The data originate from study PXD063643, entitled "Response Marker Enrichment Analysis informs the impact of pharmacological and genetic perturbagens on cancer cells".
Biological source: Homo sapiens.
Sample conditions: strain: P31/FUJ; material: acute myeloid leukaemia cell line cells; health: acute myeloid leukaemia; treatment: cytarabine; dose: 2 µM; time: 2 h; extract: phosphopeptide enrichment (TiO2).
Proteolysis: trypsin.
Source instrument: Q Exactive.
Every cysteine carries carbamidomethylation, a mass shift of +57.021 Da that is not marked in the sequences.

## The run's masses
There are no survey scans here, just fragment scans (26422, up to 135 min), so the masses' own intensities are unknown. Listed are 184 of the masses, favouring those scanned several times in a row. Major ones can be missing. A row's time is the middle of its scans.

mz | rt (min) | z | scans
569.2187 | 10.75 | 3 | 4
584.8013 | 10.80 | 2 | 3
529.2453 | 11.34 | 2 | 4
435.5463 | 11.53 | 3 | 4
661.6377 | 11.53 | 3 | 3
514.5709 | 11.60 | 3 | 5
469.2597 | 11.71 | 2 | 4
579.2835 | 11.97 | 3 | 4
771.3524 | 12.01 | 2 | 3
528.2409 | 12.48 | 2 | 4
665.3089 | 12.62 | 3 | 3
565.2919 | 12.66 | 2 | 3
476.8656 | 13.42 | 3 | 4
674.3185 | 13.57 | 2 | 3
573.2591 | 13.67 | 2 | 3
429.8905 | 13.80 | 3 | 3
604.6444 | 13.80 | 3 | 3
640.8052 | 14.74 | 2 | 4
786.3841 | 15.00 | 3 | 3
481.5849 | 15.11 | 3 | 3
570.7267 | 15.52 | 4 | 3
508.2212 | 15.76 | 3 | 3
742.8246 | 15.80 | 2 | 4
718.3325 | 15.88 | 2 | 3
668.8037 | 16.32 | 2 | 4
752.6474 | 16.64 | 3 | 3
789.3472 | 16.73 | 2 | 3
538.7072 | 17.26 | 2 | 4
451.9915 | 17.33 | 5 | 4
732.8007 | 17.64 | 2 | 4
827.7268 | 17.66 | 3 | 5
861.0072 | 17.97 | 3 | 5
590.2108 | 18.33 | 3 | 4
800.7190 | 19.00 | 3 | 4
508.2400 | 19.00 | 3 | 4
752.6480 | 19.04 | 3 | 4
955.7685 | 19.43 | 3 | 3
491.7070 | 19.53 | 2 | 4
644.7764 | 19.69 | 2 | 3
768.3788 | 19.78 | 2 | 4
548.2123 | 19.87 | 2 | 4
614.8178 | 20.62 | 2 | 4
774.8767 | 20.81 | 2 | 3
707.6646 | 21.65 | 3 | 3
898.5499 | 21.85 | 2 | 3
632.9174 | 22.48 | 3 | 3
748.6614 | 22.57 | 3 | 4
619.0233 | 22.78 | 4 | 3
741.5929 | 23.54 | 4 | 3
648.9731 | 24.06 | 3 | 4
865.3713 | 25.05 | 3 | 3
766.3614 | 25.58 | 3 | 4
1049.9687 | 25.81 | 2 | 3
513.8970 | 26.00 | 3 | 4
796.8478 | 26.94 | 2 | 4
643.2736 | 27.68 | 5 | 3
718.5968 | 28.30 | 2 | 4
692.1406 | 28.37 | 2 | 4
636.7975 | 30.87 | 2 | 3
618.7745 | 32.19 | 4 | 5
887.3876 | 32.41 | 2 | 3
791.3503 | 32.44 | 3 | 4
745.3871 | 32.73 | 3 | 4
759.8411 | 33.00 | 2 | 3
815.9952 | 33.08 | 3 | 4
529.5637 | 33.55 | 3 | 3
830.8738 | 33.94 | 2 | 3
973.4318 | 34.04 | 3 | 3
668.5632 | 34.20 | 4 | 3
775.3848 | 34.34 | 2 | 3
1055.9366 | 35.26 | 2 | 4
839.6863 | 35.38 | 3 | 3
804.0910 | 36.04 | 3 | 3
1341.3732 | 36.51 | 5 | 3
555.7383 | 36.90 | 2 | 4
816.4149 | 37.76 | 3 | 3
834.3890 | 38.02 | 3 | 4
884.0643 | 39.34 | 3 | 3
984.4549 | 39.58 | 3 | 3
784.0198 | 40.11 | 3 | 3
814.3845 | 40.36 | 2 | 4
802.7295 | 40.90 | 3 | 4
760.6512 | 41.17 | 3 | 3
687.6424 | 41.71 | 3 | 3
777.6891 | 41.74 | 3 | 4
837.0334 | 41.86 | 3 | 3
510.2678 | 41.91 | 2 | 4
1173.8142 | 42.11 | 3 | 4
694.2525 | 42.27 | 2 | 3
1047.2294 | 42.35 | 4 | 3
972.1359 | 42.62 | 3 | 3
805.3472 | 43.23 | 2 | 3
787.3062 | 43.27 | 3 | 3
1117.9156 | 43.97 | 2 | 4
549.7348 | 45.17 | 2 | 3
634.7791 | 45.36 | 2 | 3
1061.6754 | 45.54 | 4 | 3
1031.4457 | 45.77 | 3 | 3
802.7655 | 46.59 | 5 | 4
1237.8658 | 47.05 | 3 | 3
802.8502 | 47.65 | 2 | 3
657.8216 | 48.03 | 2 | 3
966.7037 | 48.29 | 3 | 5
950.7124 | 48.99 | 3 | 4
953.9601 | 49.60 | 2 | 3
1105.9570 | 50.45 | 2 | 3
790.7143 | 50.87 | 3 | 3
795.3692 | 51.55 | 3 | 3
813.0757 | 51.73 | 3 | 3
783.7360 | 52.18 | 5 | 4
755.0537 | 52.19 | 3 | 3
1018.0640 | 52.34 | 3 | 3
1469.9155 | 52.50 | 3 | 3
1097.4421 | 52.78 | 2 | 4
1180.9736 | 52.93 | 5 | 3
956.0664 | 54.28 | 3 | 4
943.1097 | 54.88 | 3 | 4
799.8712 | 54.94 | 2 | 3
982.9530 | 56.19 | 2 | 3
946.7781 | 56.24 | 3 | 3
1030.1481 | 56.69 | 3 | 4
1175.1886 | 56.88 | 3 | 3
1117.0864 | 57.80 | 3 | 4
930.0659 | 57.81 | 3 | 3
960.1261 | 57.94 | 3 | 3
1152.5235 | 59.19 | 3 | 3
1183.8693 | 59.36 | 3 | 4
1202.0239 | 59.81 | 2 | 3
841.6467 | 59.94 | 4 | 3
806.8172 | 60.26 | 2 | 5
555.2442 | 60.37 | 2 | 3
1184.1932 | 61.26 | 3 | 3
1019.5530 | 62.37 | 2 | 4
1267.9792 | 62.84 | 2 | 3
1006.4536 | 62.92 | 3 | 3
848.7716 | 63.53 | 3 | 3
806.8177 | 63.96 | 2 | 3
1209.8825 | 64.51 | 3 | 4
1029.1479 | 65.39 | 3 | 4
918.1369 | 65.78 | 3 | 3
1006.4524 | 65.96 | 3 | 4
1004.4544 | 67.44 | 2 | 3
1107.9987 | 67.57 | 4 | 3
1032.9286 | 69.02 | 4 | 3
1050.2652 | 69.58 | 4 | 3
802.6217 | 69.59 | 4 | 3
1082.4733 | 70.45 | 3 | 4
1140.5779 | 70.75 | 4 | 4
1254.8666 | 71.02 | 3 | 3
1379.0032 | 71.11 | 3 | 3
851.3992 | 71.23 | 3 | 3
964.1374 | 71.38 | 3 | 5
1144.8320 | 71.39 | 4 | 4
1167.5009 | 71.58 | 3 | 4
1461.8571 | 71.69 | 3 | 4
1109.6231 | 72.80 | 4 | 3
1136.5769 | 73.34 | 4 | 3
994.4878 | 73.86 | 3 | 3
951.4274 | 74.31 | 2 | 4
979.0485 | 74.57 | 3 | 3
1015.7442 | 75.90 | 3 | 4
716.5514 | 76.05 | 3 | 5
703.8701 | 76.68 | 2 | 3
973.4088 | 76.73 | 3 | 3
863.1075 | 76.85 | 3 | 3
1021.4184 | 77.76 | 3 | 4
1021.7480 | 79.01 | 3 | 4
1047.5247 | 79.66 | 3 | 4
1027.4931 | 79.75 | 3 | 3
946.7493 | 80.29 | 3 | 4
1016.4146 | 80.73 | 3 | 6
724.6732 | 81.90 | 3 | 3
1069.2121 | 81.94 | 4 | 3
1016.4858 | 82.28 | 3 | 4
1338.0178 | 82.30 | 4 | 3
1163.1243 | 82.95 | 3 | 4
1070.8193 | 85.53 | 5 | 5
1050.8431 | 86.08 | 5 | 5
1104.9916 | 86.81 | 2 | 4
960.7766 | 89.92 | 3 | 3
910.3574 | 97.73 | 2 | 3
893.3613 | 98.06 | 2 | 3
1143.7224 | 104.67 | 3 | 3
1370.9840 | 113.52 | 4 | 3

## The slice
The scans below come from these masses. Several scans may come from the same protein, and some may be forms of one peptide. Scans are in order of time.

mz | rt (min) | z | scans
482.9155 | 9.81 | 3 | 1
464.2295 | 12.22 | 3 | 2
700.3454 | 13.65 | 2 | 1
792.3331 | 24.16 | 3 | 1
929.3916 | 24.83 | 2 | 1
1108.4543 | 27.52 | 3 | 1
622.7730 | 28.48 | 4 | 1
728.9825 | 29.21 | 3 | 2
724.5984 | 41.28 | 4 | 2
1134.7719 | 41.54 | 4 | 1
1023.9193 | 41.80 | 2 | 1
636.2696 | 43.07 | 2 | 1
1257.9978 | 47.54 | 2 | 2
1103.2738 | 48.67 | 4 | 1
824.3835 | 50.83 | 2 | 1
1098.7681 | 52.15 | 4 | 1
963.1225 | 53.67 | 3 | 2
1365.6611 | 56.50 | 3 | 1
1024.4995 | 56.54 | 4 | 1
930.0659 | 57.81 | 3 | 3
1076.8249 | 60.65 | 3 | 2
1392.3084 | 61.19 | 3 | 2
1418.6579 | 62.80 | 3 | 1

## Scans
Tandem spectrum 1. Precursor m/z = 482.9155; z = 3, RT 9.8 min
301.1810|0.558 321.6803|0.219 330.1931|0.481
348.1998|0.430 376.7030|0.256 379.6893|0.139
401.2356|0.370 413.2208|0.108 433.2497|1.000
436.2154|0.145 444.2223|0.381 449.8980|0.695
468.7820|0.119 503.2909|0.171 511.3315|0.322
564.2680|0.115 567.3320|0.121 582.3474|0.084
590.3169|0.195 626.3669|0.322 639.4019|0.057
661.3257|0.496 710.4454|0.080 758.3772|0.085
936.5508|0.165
Putative peptide: TNKS[Phospho]PEAKPLPGK [firm]
From: 28S rRNA (cytosine(4447)-C(5))-methyltransferase (NOP2, P46087)
Peak identities: y3 = 301.18 | y5 = 511.33 | y10-H3PO4++ = 503.29 | y9 = 936.55 | y11-H3PO4++ = 567.33 | y9++ = 468.78 | b4-H3PO4 = 413.22 | y7 = 710.45

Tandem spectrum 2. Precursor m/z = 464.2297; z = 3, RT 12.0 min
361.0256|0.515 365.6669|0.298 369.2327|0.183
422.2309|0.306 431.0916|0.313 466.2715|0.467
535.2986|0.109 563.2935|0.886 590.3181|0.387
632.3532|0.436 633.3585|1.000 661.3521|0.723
Putative peptide: RHGAPAAPS[Phospho]PPPR [good]
From: TBC1 domain family member 10B (TBC1D10B, Q4KMP7)
Peak identities: a7 = 633.36 | b7 = 661.35 | y4 = 466.27 | y6-H3PO4 = 632.35 | b6 = 590.32 | b4 = 422.23 | y6++ = 365.67 | y5-H3PO4 = 535.30

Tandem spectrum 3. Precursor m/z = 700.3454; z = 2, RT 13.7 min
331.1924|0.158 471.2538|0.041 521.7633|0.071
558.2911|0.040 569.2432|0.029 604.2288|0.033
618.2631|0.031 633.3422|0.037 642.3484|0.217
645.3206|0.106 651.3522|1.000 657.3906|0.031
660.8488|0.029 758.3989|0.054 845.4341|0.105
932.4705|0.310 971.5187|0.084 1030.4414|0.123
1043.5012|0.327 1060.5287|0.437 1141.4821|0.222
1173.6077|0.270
Putative peptide: KIQSSLSSAS[Phospho]PSK [good]
From: ORC ubiquitin ligase 1 (OBI1, Q5W0B1)
Peak identities: parent-H3PO4++ = 651.35 | y11-H3PO4 = 1060.53 | y10-H3PO4 = 932.47 | y12-H3PO4 = 1173.61 | y11-NH3 = 1141.48 | y3 = 331.19 | y10 = 1030.44 | y7-H3PO4 = 645.32 | y9-H3PO4 = 845.43 | b10-H3PO4 = 971.52 | y8-H3PO4 = 758.40 | y5-H3PO4 = 471.25 | y6-H3PO4 = 558.29 | b6 = 657.39 | y5 = 569.24

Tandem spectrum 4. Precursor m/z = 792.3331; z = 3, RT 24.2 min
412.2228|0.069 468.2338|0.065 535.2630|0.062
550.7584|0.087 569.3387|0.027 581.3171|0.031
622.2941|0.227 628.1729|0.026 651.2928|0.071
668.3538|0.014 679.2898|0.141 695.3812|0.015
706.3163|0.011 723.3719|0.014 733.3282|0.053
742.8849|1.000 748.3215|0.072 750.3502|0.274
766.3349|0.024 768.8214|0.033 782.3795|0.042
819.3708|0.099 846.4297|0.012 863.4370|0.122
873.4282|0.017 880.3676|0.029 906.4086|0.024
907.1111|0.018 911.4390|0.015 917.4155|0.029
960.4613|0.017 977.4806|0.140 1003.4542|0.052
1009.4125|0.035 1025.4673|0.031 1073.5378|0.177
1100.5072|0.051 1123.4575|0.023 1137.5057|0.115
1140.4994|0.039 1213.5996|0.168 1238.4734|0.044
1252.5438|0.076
Putative peptide: RNS[Phospho]QISNENDCNLQSCSLR [firm]
From: RecQ-mediated genome instability protein 1 (RMI1, Q9H9A7)
Peak identities: y6 = 750.35 | y5 = 622.29 | b5 = 679.29 | y8 = 977.48 | y7 = 863.44 | y9 = 1137.51 | y10 = 1252.54 | y12++ = 748.32 | a5 = 651.29 | b4-H3PO4 = 468.23 | y4 = 535.26 | y6-NH3 = 733.33 | b10 = 1238.47 | b7-H3PO4 = 782.38 | b10-H3PO4 = 1140.50 | b8 = 1009.41 | b5-H3PO4 = 581.32 | b9-H3PO4 = 1025.47 | b7 = 880.37 | b6 = 766.33 | b9 = 1123.46 | y8-NH3 = 960.46 | b8-H3PO4 = 911.44 | b6-H3PO4 = 668.35 | y7-NH3 = 846.43

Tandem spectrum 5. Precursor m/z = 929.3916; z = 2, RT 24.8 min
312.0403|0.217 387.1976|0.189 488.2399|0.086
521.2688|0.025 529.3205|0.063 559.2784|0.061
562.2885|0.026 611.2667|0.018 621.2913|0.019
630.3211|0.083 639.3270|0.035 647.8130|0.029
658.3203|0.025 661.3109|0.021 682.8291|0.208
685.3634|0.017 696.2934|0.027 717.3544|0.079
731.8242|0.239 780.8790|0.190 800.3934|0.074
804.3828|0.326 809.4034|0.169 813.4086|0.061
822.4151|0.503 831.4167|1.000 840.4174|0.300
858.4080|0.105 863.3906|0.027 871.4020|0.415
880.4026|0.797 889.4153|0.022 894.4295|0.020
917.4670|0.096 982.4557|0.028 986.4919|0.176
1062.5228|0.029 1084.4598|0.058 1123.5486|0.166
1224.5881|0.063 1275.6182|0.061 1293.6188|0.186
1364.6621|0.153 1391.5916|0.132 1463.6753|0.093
Putative peptide: TPVAS[Phospho]THS[Phospho]ISSAATPDR [good]; or TPVAST[Phospho]HS[Phospho]ISSAATPDR [speculative]
The doubt is over which residue is modified.
From: MAP/microtubule affinity-regulating kinase 3 (MARK3, P27448)
Peak identities, assuming the first: parent-H3PO4++ = 880.40 | y8 = 804.38 | y14-H3PO4++ = 731.82 | y3 = 387.20 | y10-H3PO4 = 986.49 | y11-H3PO4 = 1123.55 | y13-H3PO4 = 1391.59 | y9 = 917.47 | y4 = 488.24 | y6 = 630.32 | y7 = 717.35 | y12-H3PO4 = 1224.59 | y5 = 559.28 | y10 = 1084.46 | y13-H3PO4++ = 696.29 | y11-H3PO4++ = 562.29 | y11++ = 611.27

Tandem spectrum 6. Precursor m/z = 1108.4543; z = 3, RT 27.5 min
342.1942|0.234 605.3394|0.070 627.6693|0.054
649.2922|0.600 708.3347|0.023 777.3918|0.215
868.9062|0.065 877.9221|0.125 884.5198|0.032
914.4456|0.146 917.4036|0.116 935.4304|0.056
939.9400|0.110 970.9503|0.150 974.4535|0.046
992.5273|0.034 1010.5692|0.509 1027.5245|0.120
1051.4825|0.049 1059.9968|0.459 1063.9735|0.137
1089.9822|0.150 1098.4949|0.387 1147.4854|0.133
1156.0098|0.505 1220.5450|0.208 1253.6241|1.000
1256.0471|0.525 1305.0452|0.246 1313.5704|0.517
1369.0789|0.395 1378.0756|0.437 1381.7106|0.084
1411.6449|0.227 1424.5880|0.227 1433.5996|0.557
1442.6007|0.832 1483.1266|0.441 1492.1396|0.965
Putative peptide: NQVEEDAEDS[Phospho]GEADDEEKPEIHKPGQNSF [firm]
From: WD repeat and HMG-box DNA-binding protein 1 (WDHD1, O75717)
Peak identities: y11 = 1253.62 | y27-H3PO4++ = 1492.14 | y26-H3PO4++ = 1442.60 | y6 = 649.29 | y23-H3PO4++ = 1256.05 | y24-H3PO4++ = 1313.57 | y21-H3PO4++ = 1156.01 | b24-NH3++ = 1378.08 | y20-H3PO4++ = 1098.49 | y23++ = 1305.05 | y7 = 777.39 | y22-H3PO4++ = 1220.55 | y17++ = 970.95 | y8 = 914.45 | y19++ = 1063.97 | y20++ = 1147.49 | y15++ = 877.92 | y9 = 1027.52 | y12 = 1381.71 | int PEIHK = 605.34 | y15-H2O++ = 868.91 | y16++ = 935.43

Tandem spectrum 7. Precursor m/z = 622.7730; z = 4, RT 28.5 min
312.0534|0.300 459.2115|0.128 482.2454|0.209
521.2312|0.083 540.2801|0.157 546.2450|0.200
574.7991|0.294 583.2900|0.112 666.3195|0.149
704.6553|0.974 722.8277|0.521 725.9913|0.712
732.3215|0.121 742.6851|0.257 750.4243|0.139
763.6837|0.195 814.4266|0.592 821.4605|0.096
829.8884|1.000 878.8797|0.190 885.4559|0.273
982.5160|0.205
Putative peptide: TLDS[Phospho]DEERPRPAPPDWSHM[Oxidation]R [tentative]; or T[Phospho]LDSDEERPRPAPPDWSHM[Oxidation]R [tentative]
The doubt is over which residue is modified.
From: HIRA-interacting protein 3 (HIRIP3, Q9BW71)
Peak identities, assuming the first: b15-H3PO4++ = 829.89 | y4-CH4SO = 482.25 | y4 = 546.25 | b15++ = 878.88 | y13+++ = 540.28 | y3 = 459.21 | y5 = 732.32 | y14+++ = 583.29 | y8++ = 521.23

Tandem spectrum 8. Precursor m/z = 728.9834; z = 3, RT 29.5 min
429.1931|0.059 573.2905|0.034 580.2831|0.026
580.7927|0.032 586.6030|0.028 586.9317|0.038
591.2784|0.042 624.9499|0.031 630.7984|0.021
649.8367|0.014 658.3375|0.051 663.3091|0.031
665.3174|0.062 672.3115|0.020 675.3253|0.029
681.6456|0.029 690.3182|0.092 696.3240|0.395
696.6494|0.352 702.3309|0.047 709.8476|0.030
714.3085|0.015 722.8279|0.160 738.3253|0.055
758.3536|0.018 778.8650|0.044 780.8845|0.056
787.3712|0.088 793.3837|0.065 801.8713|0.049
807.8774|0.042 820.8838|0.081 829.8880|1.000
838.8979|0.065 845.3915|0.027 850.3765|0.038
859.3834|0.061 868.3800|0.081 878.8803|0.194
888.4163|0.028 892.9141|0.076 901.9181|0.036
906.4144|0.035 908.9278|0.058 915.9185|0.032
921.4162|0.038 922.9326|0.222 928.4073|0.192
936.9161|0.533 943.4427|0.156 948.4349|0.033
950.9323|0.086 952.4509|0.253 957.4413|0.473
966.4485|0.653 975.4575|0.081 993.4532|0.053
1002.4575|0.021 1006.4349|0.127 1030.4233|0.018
Putative peptide: TLDS[Phospho]DEERPRPAPPDWSH [good]
From: HIRA-interacting protein 3 (HIRIP3, Q9BW71)
Peak identities: b15-H3PO4++ = 829.89 | b17-H3PO4++ = 966.45 | y16-H3PO4++ = 936.92 | parent-H3PO4+++ = 696.32 | b16-H3PO4++ = 922.93 | b15++ = 878.88 | y15++ = 928.41 | b17-H2O++ = 1006.43 | y13++ = 787.37 | y3 = 429.19 | y6 = 738.33 | y17-H3PO4++ = 993.45 | y11++ = 658.34 | y13-NH3++ = 778.87 | b10-H3PO4++ = 591.28 | y8 = 906.41 | b12-H3PO4++ = 675.33 | y8-H2O = 888.42 | y10++ = 580.28

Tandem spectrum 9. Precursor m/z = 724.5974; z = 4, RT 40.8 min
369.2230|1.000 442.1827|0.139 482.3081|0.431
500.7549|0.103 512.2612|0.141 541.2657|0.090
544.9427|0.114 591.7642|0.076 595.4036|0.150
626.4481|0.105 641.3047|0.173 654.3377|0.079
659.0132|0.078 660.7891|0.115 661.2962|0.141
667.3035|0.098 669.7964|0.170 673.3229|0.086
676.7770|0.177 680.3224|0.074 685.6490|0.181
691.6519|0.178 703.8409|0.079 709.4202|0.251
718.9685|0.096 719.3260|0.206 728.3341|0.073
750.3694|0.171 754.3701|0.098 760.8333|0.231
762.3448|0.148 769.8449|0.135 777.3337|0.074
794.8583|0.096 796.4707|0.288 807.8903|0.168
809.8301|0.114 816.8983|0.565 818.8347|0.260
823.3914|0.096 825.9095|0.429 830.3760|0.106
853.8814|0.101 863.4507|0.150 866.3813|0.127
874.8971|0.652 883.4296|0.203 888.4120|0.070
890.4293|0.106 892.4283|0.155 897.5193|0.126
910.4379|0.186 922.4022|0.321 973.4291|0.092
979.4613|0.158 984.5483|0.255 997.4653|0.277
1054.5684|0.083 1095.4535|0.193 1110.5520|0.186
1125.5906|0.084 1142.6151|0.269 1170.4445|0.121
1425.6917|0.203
Putative peptide: TVSS[Phospho]PPTS[Phospho]PRPGSAATVSASTSNIIPPR [speculative]; or TVS[Phospho]S[Phospho]PPTSPRPGSAATVSASTSNIIPPR [speculative]; or T[Phospho]VSS[Phospho]PPTSPRPGSAATVSASTSNIIPPR [speculative]; or T[Phospho]VSSPPTS[Phospho]PRPGSAATVSASTSNIIPPR [speculative]
The doubt is over which residue is modified.
From: Signal recognition particle subunit SRP72 (SRP72, O76094), if the peptide is right
Peak identities, assuming the first: y3 = 369.22 | y4 = 482.31 | y7 = 796.47 | y11 = 1142.62 | b16-H2O++ = 818.83 | y9 = 984.55 | y5 = 595.40 | y18++ = 863.45 | y8 = 897.52 | b10 = 1170.44 | y11-NH3 = 1125.59 | b15++ = 777.33 | b15-H3PO4++ = 728.33

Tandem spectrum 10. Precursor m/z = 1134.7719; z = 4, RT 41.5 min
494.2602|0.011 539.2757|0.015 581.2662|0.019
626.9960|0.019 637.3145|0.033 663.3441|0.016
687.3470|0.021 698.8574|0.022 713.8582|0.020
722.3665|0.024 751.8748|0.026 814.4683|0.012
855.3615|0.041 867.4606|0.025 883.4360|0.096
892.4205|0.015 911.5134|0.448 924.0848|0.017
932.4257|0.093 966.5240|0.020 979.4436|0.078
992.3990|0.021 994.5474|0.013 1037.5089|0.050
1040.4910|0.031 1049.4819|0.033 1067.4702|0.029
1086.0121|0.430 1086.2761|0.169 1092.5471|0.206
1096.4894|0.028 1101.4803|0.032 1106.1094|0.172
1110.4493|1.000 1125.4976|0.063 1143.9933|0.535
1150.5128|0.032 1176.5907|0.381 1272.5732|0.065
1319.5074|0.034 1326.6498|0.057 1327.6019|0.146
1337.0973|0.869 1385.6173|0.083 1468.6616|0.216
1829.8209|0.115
Putative peptide: AVRPEVNTVASSDEVCDGDREKEEPPS[Phospho]PIEAT[Phospho]PPQSLLEK [good]
From: Lysine-specific demethylase PHF2 (PHF2, O75151)
Peak identities: b24++ = 1337.10 | b21++ = 1143.99 | y8 = 911.51 | b27-H3PO4++ = 1468.66 | b17 = 1829.82 | y16-H3PO4++ = 883.44 | y16++ = 932.43 | b25++ = 1385.62 | b23++ = 1272.57 | b13 = 1326.65 | y13++ = 751.87 | b8 = 867.46 | b9 = 966.52 | b25+++ = 924.08 | y9-H3PO4 = 994.55 | y7 = 814.47

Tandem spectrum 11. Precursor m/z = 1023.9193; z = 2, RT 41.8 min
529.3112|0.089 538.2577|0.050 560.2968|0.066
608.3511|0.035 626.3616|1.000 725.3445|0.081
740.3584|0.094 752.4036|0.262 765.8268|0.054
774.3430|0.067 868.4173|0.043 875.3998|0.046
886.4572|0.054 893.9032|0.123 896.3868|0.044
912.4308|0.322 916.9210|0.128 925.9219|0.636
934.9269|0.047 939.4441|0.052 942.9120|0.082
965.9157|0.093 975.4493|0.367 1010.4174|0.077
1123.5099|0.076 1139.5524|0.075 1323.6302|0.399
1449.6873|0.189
Putative peptide: NSSLGS[Phospho]PSNLCGS[Phospho]PPGSIR [fair]; or NSS[Phospho]LGSPSNLCGS[Phospho]PPGSIR [speculative]; or NS[Phospho]SLGSPSNLCGS[Phospho]PPGSIR [speculative]
The doubt is over which residue is modified.
From: RING finger protein unkempt homolog (UNK, Q9C0B0)
Peak identities, assuming the first: y6 = 626.36 | y13-H3PO4 = 1323.63 | y9-H3PO4 = 912.43 | y8-H3PO4 = 752.40 | y5 = 529.31 | y9 = 1010.42 | y10 = 1123.51 | y11-H3PO4 = 1139.55 | y15-H3PO4++ = 774.34 | b10-H3PO4 = 939.44 | y6-H2O = 608.35

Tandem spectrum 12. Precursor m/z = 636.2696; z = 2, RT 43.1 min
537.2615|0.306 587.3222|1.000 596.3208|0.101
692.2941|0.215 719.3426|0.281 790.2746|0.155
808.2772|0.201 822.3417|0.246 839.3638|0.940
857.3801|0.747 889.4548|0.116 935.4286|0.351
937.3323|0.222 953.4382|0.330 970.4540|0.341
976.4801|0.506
Putative peptide: S[Phospho]QSLLT[Phospho]FSTK [tentative]; or S[Phospho]QSLLTFS[Phospho]TK [speculative]; or S[Phospho]QSLLTFST[Phospho]K [speculative]
The doubt is over which residue is modified.
From: WD repeat-containing protein 75 (WDR75, Q8IWA0)
Peak identities, assuming the first: b7-H3PO4 = 839.36 | y8 = 976.48 | b7 = 937.33 | b6-H3PO4 = 692.29 | b6 = 790.27 | y7 = 889.45

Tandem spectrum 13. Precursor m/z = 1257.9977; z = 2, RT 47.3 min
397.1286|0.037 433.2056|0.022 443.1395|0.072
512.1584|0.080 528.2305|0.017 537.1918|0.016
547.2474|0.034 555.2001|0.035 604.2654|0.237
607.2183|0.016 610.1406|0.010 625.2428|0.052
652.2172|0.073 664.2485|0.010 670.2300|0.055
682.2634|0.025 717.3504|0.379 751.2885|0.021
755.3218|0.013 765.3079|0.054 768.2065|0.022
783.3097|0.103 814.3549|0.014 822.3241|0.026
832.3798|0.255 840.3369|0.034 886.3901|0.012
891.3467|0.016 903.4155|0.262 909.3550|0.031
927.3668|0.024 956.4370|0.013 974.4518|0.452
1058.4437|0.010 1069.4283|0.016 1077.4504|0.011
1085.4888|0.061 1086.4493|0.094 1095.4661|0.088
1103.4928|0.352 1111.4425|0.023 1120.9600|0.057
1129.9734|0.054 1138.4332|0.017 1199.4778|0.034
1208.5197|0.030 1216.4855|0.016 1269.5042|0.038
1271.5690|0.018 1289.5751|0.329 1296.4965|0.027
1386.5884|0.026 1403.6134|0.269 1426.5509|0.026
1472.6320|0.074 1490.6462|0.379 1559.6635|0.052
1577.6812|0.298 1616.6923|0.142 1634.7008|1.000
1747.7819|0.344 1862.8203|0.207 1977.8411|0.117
Putative peptide: SAS[Phospho]PDDDLGSSNWEAADLGNEER [firm]
From: Small acidic protein (SMAP, O00193)
Peak identities: y15 = 1634.70 | y9 = 974.45 | y13 = 1490.65 | y6 = 717.35 | y10 = 1103.49 | y16 = 1747.78 | y11 = 1289.58 | y14 = 1577.68 | y12 = 1403.61 | y8 = 903.42 | y7 = 832.38 | y5 = 604.27 | y17 = 1862.82 | y15-H2O = 1616.69 | y18 = 1977.84 | b8-H3PO4 = 783.31 | y20++ = 1095.47 | y13-H2O = 1472.63 | int PDDD = 443.14 | y10-H2O = 1085.49 | b7-H3PO4 = 670.23 | y21-H3PO4++ = 1129.97 | y14-H2O = 1559.66 | b6-H3PO4 = 555.20 | y4 = 547.25 | b9-H3PO4 = 840.34 | y12-NH3 = 1386.59 | b10-H3PO4 = 927.37 | y3 = 433.21 | b7 = 768.21 | y11-H2O = 1271.57 | y9-H2O = 956.44 | y8-NH3 = 886.39

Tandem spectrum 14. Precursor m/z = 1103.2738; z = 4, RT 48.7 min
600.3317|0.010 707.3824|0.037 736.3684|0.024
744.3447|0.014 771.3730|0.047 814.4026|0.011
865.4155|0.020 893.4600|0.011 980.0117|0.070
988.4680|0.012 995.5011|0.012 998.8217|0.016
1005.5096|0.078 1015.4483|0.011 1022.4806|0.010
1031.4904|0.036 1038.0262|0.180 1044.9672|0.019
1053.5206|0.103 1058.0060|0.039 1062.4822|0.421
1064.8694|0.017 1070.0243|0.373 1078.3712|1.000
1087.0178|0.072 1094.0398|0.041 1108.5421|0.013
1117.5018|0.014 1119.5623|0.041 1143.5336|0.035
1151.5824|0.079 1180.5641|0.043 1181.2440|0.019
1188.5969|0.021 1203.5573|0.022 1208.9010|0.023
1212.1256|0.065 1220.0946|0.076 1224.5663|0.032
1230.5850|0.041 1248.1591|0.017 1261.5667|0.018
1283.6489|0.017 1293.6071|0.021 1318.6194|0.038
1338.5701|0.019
Putative peptide: TGSSLLKEEEEDGQEGS[Phospho]IHNLPLVTSQRPFYDGPM[Oxidation]PTPR isolated at M+2 [speculative]; or TGSS[Phospho]LLKEEEEDGQEGSIHNLPLVTSQRPFYDGPM[Oxidation]PTPR isolated at M+2 [speculative]; or TGS[Phospho]SLLKEEEEDGQEGSIHNLPLVTSQRPFYDGPM[Oxidation]PTPR isolated at M+2 [speculative]; or T[Phospho]GSSLLKEEEEDGQEGSIHNLPLVTSQRPFYDGPM[Oxidation]PTPR isolated at M+2 [speculative]
The doubt is over which residue is modified.
From: WD repeat and HMG-box DNA-binding protein 1 (WDHD1, O75717), if the peptide is right
Peak identities, assuming the first: y18++ = 1038.03 | y20++ = 1151.58 | y21++ = 1220.09 | y7 = 771.37 | b12 = 1318.62 | y7-CH4SO = 707.38 | b11 = 1203.56 | y11 = 1293.61

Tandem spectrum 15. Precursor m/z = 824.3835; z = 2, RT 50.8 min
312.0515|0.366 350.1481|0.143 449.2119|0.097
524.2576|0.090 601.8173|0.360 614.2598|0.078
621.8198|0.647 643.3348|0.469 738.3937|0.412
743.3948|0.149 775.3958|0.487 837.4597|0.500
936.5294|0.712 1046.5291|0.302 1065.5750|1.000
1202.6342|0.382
Putative peptide: T[Phospho]YTHEVVTLWYR [tentative]; or TYT[Phospho]HEVVTLWYR [tentative]
The doubt is over which residue is modified.
From: Cyclin-dependent kinase 2 (CDK2, P24941) (or a close relative)
Peak identities, assuming the first: y8 = 1065.58 | y7 = 936.53 | y6 = 837.46 | parent-H3PO4++ = 775.40 | y10-H2O++ = 643.33 | y5 = 738.39 | y9 = 1202.63 | y9++ = 601.82 | int WY = 350.15 | y3 = 524.26 | b5-H3PO4 = 614.26

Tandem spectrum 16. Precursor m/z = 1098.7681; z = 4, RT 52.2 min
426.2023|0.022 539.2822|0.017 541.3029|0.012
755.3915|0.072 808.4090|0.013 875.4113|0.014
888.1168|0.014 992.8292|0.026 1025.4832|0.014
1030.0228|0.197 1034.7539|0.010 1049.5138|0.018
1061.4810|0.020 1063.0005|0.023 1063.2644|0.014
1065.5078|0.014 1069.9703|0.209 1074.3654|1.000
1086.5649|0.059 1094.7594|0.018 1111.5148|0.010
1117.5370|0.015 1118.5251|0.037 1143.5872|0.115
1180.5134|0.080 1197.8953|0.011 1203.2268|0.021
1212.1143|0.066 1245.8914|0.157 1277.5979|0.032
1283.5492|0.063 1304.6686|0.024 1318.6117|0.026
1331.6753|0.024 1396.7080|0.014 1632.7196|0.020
Putative peptide: TGSSLLKEEEEDGQEGS[Phospho]IHNLPLVTSQRPFYDGPMPTPR [tentative]
From: WD repeat and HMG-box DNA-binding protein 1 (WDHD1, O75717), if the peptide is right
Peak identities: y18++ = 1030.02 | y20++ = 1143.59 | y7 = 755.39 | y21++ = 1212.11 | y19++ = 1086.56 | b21-H3PO4++ = 1118.53 | y11 = 1277.60 | b12 = 1318.61 | y24-H3PO4++ = 1331.68 | b15 = 1632.72 | y27+++ = 1025.48 | y15++ = 875.41 | y21+++ = 808.41 | b6-H2O = 541.30

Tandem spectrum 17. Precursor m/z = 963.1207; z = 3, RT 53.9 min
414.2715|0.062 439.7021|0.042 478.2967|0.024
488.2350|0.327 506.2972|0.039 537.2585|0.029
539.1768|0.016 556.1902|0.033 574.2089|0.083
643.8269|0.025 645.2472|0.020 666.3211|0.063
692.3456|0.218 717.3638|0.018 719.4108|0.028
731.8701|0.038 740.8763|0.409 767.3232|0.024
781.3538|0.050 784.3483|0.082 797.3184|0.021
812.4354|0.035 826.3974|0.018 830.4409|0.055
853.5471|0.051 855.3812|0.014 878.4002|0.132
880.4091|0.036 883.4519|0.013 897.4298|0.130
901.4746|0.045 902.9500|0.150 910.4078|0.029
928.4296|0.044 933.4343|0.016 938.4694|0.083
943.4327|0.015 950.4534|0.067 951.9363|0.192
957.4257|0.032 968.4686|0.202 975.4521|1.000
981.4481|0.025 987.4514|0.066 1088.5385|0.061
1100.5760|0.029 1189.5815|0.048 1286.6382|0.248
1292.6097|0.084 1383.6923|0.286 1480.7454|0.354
Putative peptide: no confident match

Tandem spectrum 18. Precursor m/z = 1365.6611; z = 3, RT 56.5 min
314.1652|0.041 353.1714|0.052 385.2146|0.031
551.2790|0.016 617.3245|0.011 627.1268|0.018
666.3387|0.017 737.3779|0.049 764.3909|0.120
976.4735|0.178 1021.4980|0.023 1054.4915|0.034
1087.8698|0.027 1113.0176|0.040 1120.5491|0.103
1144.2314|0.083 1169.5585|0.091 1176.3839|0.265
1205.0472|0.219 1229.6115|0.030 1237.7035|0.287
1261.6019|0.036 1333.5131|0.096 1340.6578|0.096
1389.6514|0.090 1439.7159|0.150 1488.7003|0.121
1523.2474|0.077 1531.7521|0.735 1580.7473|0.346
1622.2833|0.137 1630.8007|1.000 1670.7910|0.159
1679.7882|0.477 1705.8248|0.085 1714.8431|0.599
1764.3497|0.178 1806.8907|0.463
Putative peptide: LAEAPSPAPTPSPTPVEDLGPQTSTSPGRLS[Phospho]PDFAEELR [tentative]; or LAEAPSPAPTPSPTPVEDLGPQTSTS[Phospho]PGRLSPDFAEELR [speculative]; or LAEAPSPAPTPSPTPVEDLGPQTS[Phospho]TSPGRLSPDFAEELR [speculative]
The doubt is over which residue is modified.
From: a variant or close relative of Protein scribble homolog (SCRIB, Q14160), if the peptide is right
Peak identities, assuming the first: y31-H3PO4++ = 1630.80 | y29-H3PO4++ = 1531.75 | y33-H3PO4++ = 1714.84 | y31++ = 1679.79 | y35-H3PO4++ = 1806.89 | y29++ = 1580.75 | y8 = 976.47 | y31-H2O++ = 1670.79 | y27-H3PO4++ = 1439.72 | y30-H2O++ = 1622.28 | y27++ = 1488.70 | y6 = 764.39 | y21-H3PO4++ = 1120.55 | y25-H3PO4++ = 1340.66 | y21++ = 1169.56 | y25++ = 1389.65 | b8 = 737.38 | b3 = 314.17 | y20++ = 1113.02 | b4 = 385.21 | b7 = 666.34 | b6-H2O = 551.28 | y5 = 617.32

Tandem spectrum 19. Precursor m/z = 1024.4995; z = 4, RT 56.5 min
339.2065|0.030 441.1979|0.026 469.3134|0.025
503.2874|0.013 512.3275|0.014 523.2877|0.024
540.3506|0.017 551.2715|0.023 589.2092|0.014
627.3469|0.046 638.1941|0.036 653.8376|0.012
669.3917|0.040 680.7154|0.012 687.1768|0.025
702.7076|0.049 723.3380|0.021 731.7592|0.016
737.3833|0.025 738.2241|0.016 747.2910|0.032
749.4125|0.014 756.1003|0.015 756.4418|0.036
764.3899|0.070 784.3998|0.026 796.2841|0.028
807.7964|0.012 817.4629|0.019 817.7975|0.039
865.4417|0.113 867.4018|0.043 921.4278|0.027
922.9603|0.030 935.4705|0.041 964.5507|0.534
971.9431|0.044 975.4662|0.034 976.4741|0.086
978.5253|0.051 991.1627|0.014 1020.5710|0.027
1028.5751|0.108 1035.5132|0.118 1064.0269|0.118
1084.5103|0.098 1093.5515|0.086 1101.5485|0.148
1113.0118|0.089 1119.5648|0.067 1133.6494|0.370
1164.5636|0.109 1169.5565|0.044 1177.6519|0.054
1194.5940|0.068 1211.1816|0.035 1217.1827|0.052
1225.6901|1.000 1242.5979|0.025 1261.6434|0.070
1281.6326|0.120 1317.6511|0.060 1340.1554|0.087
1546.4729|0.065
Putative peptide: LAEAPSPAPTPSPTPVEDLGPQTSTSPGRLS[Phospho]PDFAEELR [tentative]; or LAEAPSPAPTPSPTPVEDLGPQTSTS[Phospho]PGRLSPDFAEELR [speculative]
The doubt is over which residue is modified.
From: a variant or close relative of Protein scribble homolog (SCRIB, Q14160), if the peptide is right
Peak identities, assuming the first: b12-H2O = 1101.55 | y19-H3PO4++ = 1035.51 | y20-H3PO4++ = 1064.03 | y19++ = 1084.51 | y20++ = 1113.01 | y8 = 976.47 | y6 = 764.39 | b12 = 1119.56 | b14 = 1317.65 | y21++ = 1169.56 | y17++ = 971.94 | b10 = 935.47 | y17-H3PO4++ = 922.96 | y16++ = 921.43 | int PVED = 441.20 | b8 = 737.38 | y23-H3PO4++ = 1242.60 | b6-H2O = 551.27 | y19+++ = 723.34

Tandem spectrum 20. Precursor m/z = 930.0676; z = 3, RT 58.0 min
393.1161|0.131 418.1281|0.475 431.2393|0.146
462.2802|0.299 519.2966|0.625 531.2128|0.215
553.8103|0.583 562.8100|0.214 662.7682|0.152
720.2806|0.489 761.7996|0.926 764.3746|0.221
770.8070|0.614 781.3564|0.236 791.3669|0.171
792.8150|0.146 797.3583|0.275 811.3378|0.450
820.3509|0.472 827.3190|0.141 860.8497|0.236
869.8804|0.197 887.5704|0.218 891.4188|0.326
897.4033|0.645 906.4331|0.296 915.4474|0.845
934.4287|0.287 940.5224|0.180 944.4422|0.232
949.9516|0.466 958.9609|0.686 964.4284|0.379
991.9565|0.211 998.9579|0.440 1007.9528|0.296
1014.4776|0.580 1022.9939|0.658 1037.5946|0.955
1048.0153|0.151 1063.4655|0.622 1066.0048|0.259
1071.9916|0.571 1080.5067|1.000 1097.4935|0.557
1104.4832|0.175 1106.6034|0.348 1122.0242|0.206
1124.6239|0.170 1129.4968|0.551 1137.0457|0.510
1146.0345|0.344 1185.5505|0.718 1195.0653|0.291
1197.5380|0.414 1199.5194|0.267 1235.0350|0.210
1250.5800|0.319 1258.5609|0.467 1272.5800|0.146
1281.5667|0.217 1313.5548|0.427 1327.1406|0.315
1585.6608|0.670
Putative peptide: MEDLDQS[Phospho]PLVS[Phospho]SSDSPPRPQPAFK [speculative]; or MEDLDQS[Phospho]PLVSS[Phospho]SDSPPRPQPAFK [speculative]; or MEDLDQS[Phospho]PLVSSS[Phospho]DSPPRPQPAFK [speculative]
The doubt is over which residue is modified.
From: Reticulon-4 (RTN4, Q9NQC3), if the peptide is right
Peak identities, assuming the first: y9 = 1037.59 | parent-H3PO4+++ = 897.40 | y9++ = 519.30 | y10-H2O++ = 553.81 | y10-H2O = 1106.60 | y4 = 462.28 | y10++ = 562.81 | y8 = 940.52 | y10 = 1124.62 | b23-H3PO4++ = 1272.58

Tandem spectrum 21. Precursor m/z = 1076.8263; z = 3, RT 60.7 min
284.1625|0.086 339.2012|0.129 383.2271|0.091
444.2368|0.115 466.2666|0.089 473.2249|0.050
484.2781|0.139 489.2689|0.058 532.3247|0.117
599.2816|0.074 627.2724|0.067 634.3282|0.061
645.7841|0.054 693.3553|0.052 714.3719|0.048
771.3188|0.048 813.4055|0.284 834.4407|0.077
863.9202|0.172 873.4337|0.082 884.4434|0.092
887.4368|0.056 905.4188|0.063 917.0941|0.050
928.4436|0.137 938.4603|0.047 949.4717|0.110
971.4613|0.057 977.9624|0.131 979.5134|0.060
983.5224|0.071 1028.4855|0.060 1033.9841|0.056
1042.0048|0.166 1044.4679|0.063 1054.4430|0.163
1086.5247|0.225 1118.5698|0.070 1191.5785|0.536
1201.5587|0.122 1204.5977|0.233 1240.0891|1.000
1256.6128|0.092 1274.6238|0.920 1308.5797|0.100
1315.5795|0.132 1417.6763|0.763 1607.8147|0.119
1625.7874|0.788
Putative peptide: TVSLT[Phospho]PS[Phospho]PTTQVETPDLVDHDNTSPLFR isolated at M+1 [tentative]; or T[Phospho]VSLTPS[Phospho]PTTQVETPDLVDHDNTSPLFR isolated at M+1 [speculative]; or TVS[Phospho]LTPS[Phospho]PTTQVETPDLVDHDNTSPLFR isolated at M+1 [speculative]
The doubt is over which residue is modified.
From: Tyrosine-protein phosphatase non-receptor type 12 (PTPN12, Q05209)
Peak identities, assuming the first: y14 = 1625.79 | y21++ = 1191.58 | y14++ = 813.41 | y9 = 1086.52 | y15++ = 863.92 | y18++ = 1042.00 | b5-H3PO4 = 484.28 | y16++ = 928.44 | y10 = 1201.56 | y4 = 532.32 | y8 = 949.47 | b4-H2O = 383.23 | y7 = 834.44

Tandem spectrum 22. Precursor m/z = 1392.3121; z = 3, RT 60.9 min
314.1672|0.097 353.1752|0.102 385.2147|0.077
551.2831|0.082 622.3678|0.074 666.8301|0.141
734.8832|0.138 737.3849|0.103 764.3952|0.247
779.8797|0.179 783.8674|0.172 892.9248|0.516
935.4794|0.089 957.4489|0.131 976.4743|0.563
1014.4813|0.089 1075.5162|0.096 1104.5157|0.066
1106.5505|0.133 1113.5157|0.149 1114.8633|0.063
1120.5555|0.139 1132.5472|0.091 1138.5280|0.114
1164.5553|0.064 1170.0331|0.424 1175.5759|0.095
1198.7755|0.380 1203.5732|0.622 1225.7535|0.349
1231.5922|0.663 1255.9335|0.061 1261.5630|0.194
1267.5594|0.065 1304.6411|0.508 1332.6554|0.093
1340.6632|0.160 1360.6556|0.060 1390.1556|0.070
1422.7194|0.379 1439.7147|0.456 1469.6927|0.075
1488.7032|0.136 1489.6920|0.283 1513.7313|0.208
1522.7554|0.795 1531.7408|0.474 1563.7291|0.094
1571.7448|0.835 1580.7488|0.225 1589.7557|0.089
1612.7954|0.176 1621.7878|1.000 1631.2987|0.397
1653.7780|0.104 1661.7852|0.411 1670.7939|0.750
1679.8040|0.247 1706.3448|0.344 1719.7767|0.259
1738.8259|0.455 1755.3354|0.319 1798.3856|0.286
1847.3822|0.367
Putative peptide: LAEAPSPAPTPS[Phospho]PTPVEDLGPQTSTSPGRLS[Phospho]PDFAEELR [tentative]; or LAEAPSPAPT[Phospho]PSPTPVEDLGPQTSTSPGRLS[Phospho]PDFAEELR [speculative]
The doubt is over which residue is modified.
From: a variant or close relative of Protein scribble homolog (SCRIB, Q14160)
Peak identities, assuming the first: y29-H3PO4++ = 1571.74 | y31-H3PO4++ = 1670.79 | y8 = 976.47 | y27-H3PO4++ = 1439.71 | y34-H3PO4++ = 1798.39 | y31++ = 1719.78 | y6 = 764.40 | y13++ = 783.87 | y25-H3PO4++ = 1340.66 | y21-H3PO4++ = 1120.56 | y13-H3PO4++ = 734.88 | y27++ = 1488.70 | y14 = 1653.78 | b8 = 737.38 | b3 = 314.17 | y19-H2O++ = 1075.52 | b10 = 935.48 | b6-H2O = 551.28 | b4 = 385.21 | y12 = 1469.69 | y20-NH3++ = 1104.52

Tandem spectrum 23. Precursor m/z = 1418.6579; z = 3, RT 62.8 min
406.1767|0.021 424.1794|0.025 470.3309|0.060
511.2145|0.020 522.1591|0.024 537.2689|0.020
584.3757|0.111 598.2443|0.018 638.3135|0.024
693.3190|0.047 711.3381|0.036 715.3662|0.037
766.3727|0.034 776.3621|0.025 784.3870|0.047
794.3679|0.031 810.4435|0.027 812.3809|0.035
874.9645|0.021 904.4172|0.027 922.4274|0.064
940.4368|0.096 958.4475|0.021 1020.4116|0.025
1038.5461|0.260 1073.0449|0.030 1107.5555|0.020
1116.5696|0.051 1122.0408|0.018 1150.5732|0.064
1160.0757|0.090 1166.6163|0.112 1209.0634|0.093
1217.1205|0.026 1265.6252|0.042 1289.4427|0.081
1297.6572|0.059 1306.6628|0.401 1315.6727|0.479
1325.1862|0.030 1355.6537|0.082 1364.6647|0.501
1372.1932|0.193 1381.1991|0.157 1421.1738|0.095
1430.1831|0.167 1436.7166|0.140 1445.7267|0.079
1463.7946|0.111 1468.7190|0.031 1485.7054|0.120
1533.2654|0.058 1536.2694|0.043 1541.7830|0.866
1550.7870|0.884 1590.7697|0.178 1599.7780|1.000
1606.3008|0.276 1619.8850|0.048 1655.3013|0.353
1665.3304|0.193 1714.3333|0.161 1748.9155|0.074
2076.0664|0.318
Putative peptide: SSS[Phospho]PTSSLTQPIEMPTLSSS[Phospho]PTEERPTVGPGQQDNPLLK [tentative]; or SS[Phospho]SPTSSLTQPIEMPTLSSS[Phospho]PTEERPTVGPGQQDNPLLK [speculative]; or S[Phospho]SSPTSSLTQPIEMPTLSSS[Phospho]PTEERPTVGPGQQDNPLLK [speculative]
The doubt is over which residue is modified.
From: Lysine-specific demethylase 3B (KDM3B, Q7LBC6), if the peptide is right
Peak identities, assuming the first: y29++ = 1599.78 | y29-H3PO4++ = 1550.79 | y25++ = 1364.66 | y25-H3PO4++ = 1315.67 | y30-NH3++ = 1655.30 | y19 = 2076.07 | y19++ = 1038.55 | y31-H3PO4++ = 1665.33 | y29-H2O++ = 1590.77 | y26++ = 1430.18 | y31++ = 1714.33 | y26-H3PO4++ = 1381.20 | y27-H2O++ = 1485.71 | y11 = 1166.62 | y5 = 584.38 | y14 = 1463.79 | y26-H2O++ = 1421.17 | y22++ = 1209.06 | y22-H3PO4++ = 1160.08 | y25-H2O++ = 1355.65 | y27-H3PO4++ = 1445.73 | y16 = 1748.92 | y4 = 470.33 | y21-H3PO4++ = 1116.57 | y15 = 1619.89 | y23++ = 1265.63 | y20-H3PO4++ = 1073.04 | y15++ = 810.44 | b5-H2O = 522.16 | y16++ = 874.96 | b10-H3PO4 = 958.45 | y20++ = 1122.04

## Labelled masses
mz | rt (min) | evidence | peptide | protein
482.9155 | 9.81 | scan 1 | TNKS[Phospho]PEAKPLPGK | NOP2
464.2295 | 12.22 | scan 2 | RHGAPAAPS[Phospho]PPPR | TBC1D10B
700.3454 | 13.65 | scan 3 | KIQSSLSSAS[Phospho]PSK | OBI1
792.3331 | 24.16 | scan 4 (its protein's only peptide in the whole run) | RNS[Phospho]QISNENDCNLQSCSLR | RMI1 (rests on one peptide)
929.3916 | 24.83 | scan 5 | TPVAS[Phospho]THS[Phospho]ISSAATPDR (site uncertain) | MARK3
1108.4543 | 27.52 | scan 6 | NQVEEDAEDS[Phospho]GEADDEEKPEIHKPGQNSF | WDHD1
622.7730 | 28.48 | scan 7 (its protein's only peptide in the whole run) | TLDS[Phospho]DEERPRPAPPDWSHM[Oxidation]R (site uncertain) | HIRIP3 (rests on one peptide)
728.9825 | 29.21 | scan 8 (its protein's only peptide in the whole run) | TLDS[Phospho]DEERPRPAPPDWSH | HIRIP3 (rests on one peptide)
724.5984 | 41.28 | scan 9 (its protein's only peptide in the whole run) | TVSS[Phospho]PPTS[Phospho]PRPGSAATVSASTSNIIPPR (only a guess) | SRP72, if the peptide is right (rests on one peptide)
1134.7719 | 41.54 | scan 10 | AVRPEVNTVASSDEVCDGDREKEEPPS[Phospho]PIEAT[Phospho]PPQSLLEK | PHF2
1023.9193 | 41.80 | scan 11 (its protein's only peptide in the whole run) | NSSLGS[Phospho]PSNLCGS[Phospho]PPGSIR (site uncertain) | UNK (rests on one peptide)
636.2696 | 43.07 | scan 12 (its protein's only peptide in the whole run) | S[Phospho]QSLLT[Phospho]FSTK (site uncertain) | WDR75 (rests on one peptide)
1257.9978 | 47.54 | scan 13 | SAS[Phospho]PDDDLGSSNWEAADLGNEER | SMAP
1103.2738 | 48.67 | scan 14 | TGSSLLKEEEEDGQEGS[Phospho]IHNLPLVTSQRPFYDGPM[Oxidation]PTPR isolated at M+2 (only a guess) | WDHD1, if the peptide is right
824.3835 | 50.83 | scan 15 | T[Phospho]YTHEVVTLWYR (site uncertain) | CDK2 (or a close relative)
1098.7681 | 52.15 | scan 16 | TGSSLLKEEEEDGQEGS[Phospho]IHNLPLVTSQRPFYDGPMPTPR (only a guess) | WDHD1, if the peptide is right
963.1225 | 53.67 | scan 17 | unlabelled | -
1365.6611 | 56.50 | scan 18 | LAEAPSPAPTPSPTPVEDLGPQTSTSPGRLS[Phospho]PDFAEELR (only a guess) | a variant or close relative of SCRIB, if the peptide is right
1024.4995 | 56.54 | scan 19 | LAEAPSPAPTPSPTPVEDLGPQTSTSPGRLS[Phospho]PDFAEELR (uncertain) | a variant or close relative of SCRIB, if the peptide is right
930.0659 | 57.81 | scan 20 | MEDLDQS[Phospho]PLVS[Phospho]SSDSPPRPQPAFK (only a guess) | RTN4, if the peptide is right
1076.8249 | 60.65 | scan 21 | TVSLT[Phospho]PS[Phospho]PTTQVETPDLVDHDNTSPLFR isolated at M+1 (site uncertain) | PTPN12
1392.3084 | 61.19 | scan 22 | LAEAPSPAPTPS[Phospho]PTPVEDLGPQTSTSPGRLS[Phospho]PDFAEELR (site uncertain) | a variant or close relative of SCRIB
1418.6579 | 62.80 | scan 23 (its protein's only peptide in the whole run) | SSS[Phospho]PTSSLTQPIEMPTLSSS[Phospho]PTEERPTVGPGQQDNPLLK (uncertain) | KDM3B, if the peptide is right (rests on one peptide)

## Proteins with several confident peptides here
- Scans 7 and 8: 2 peptides of HIRA-interacting protein 3 (HIRIP3, Q9BW71). These scans cover residues 527-546 of its 556 residues.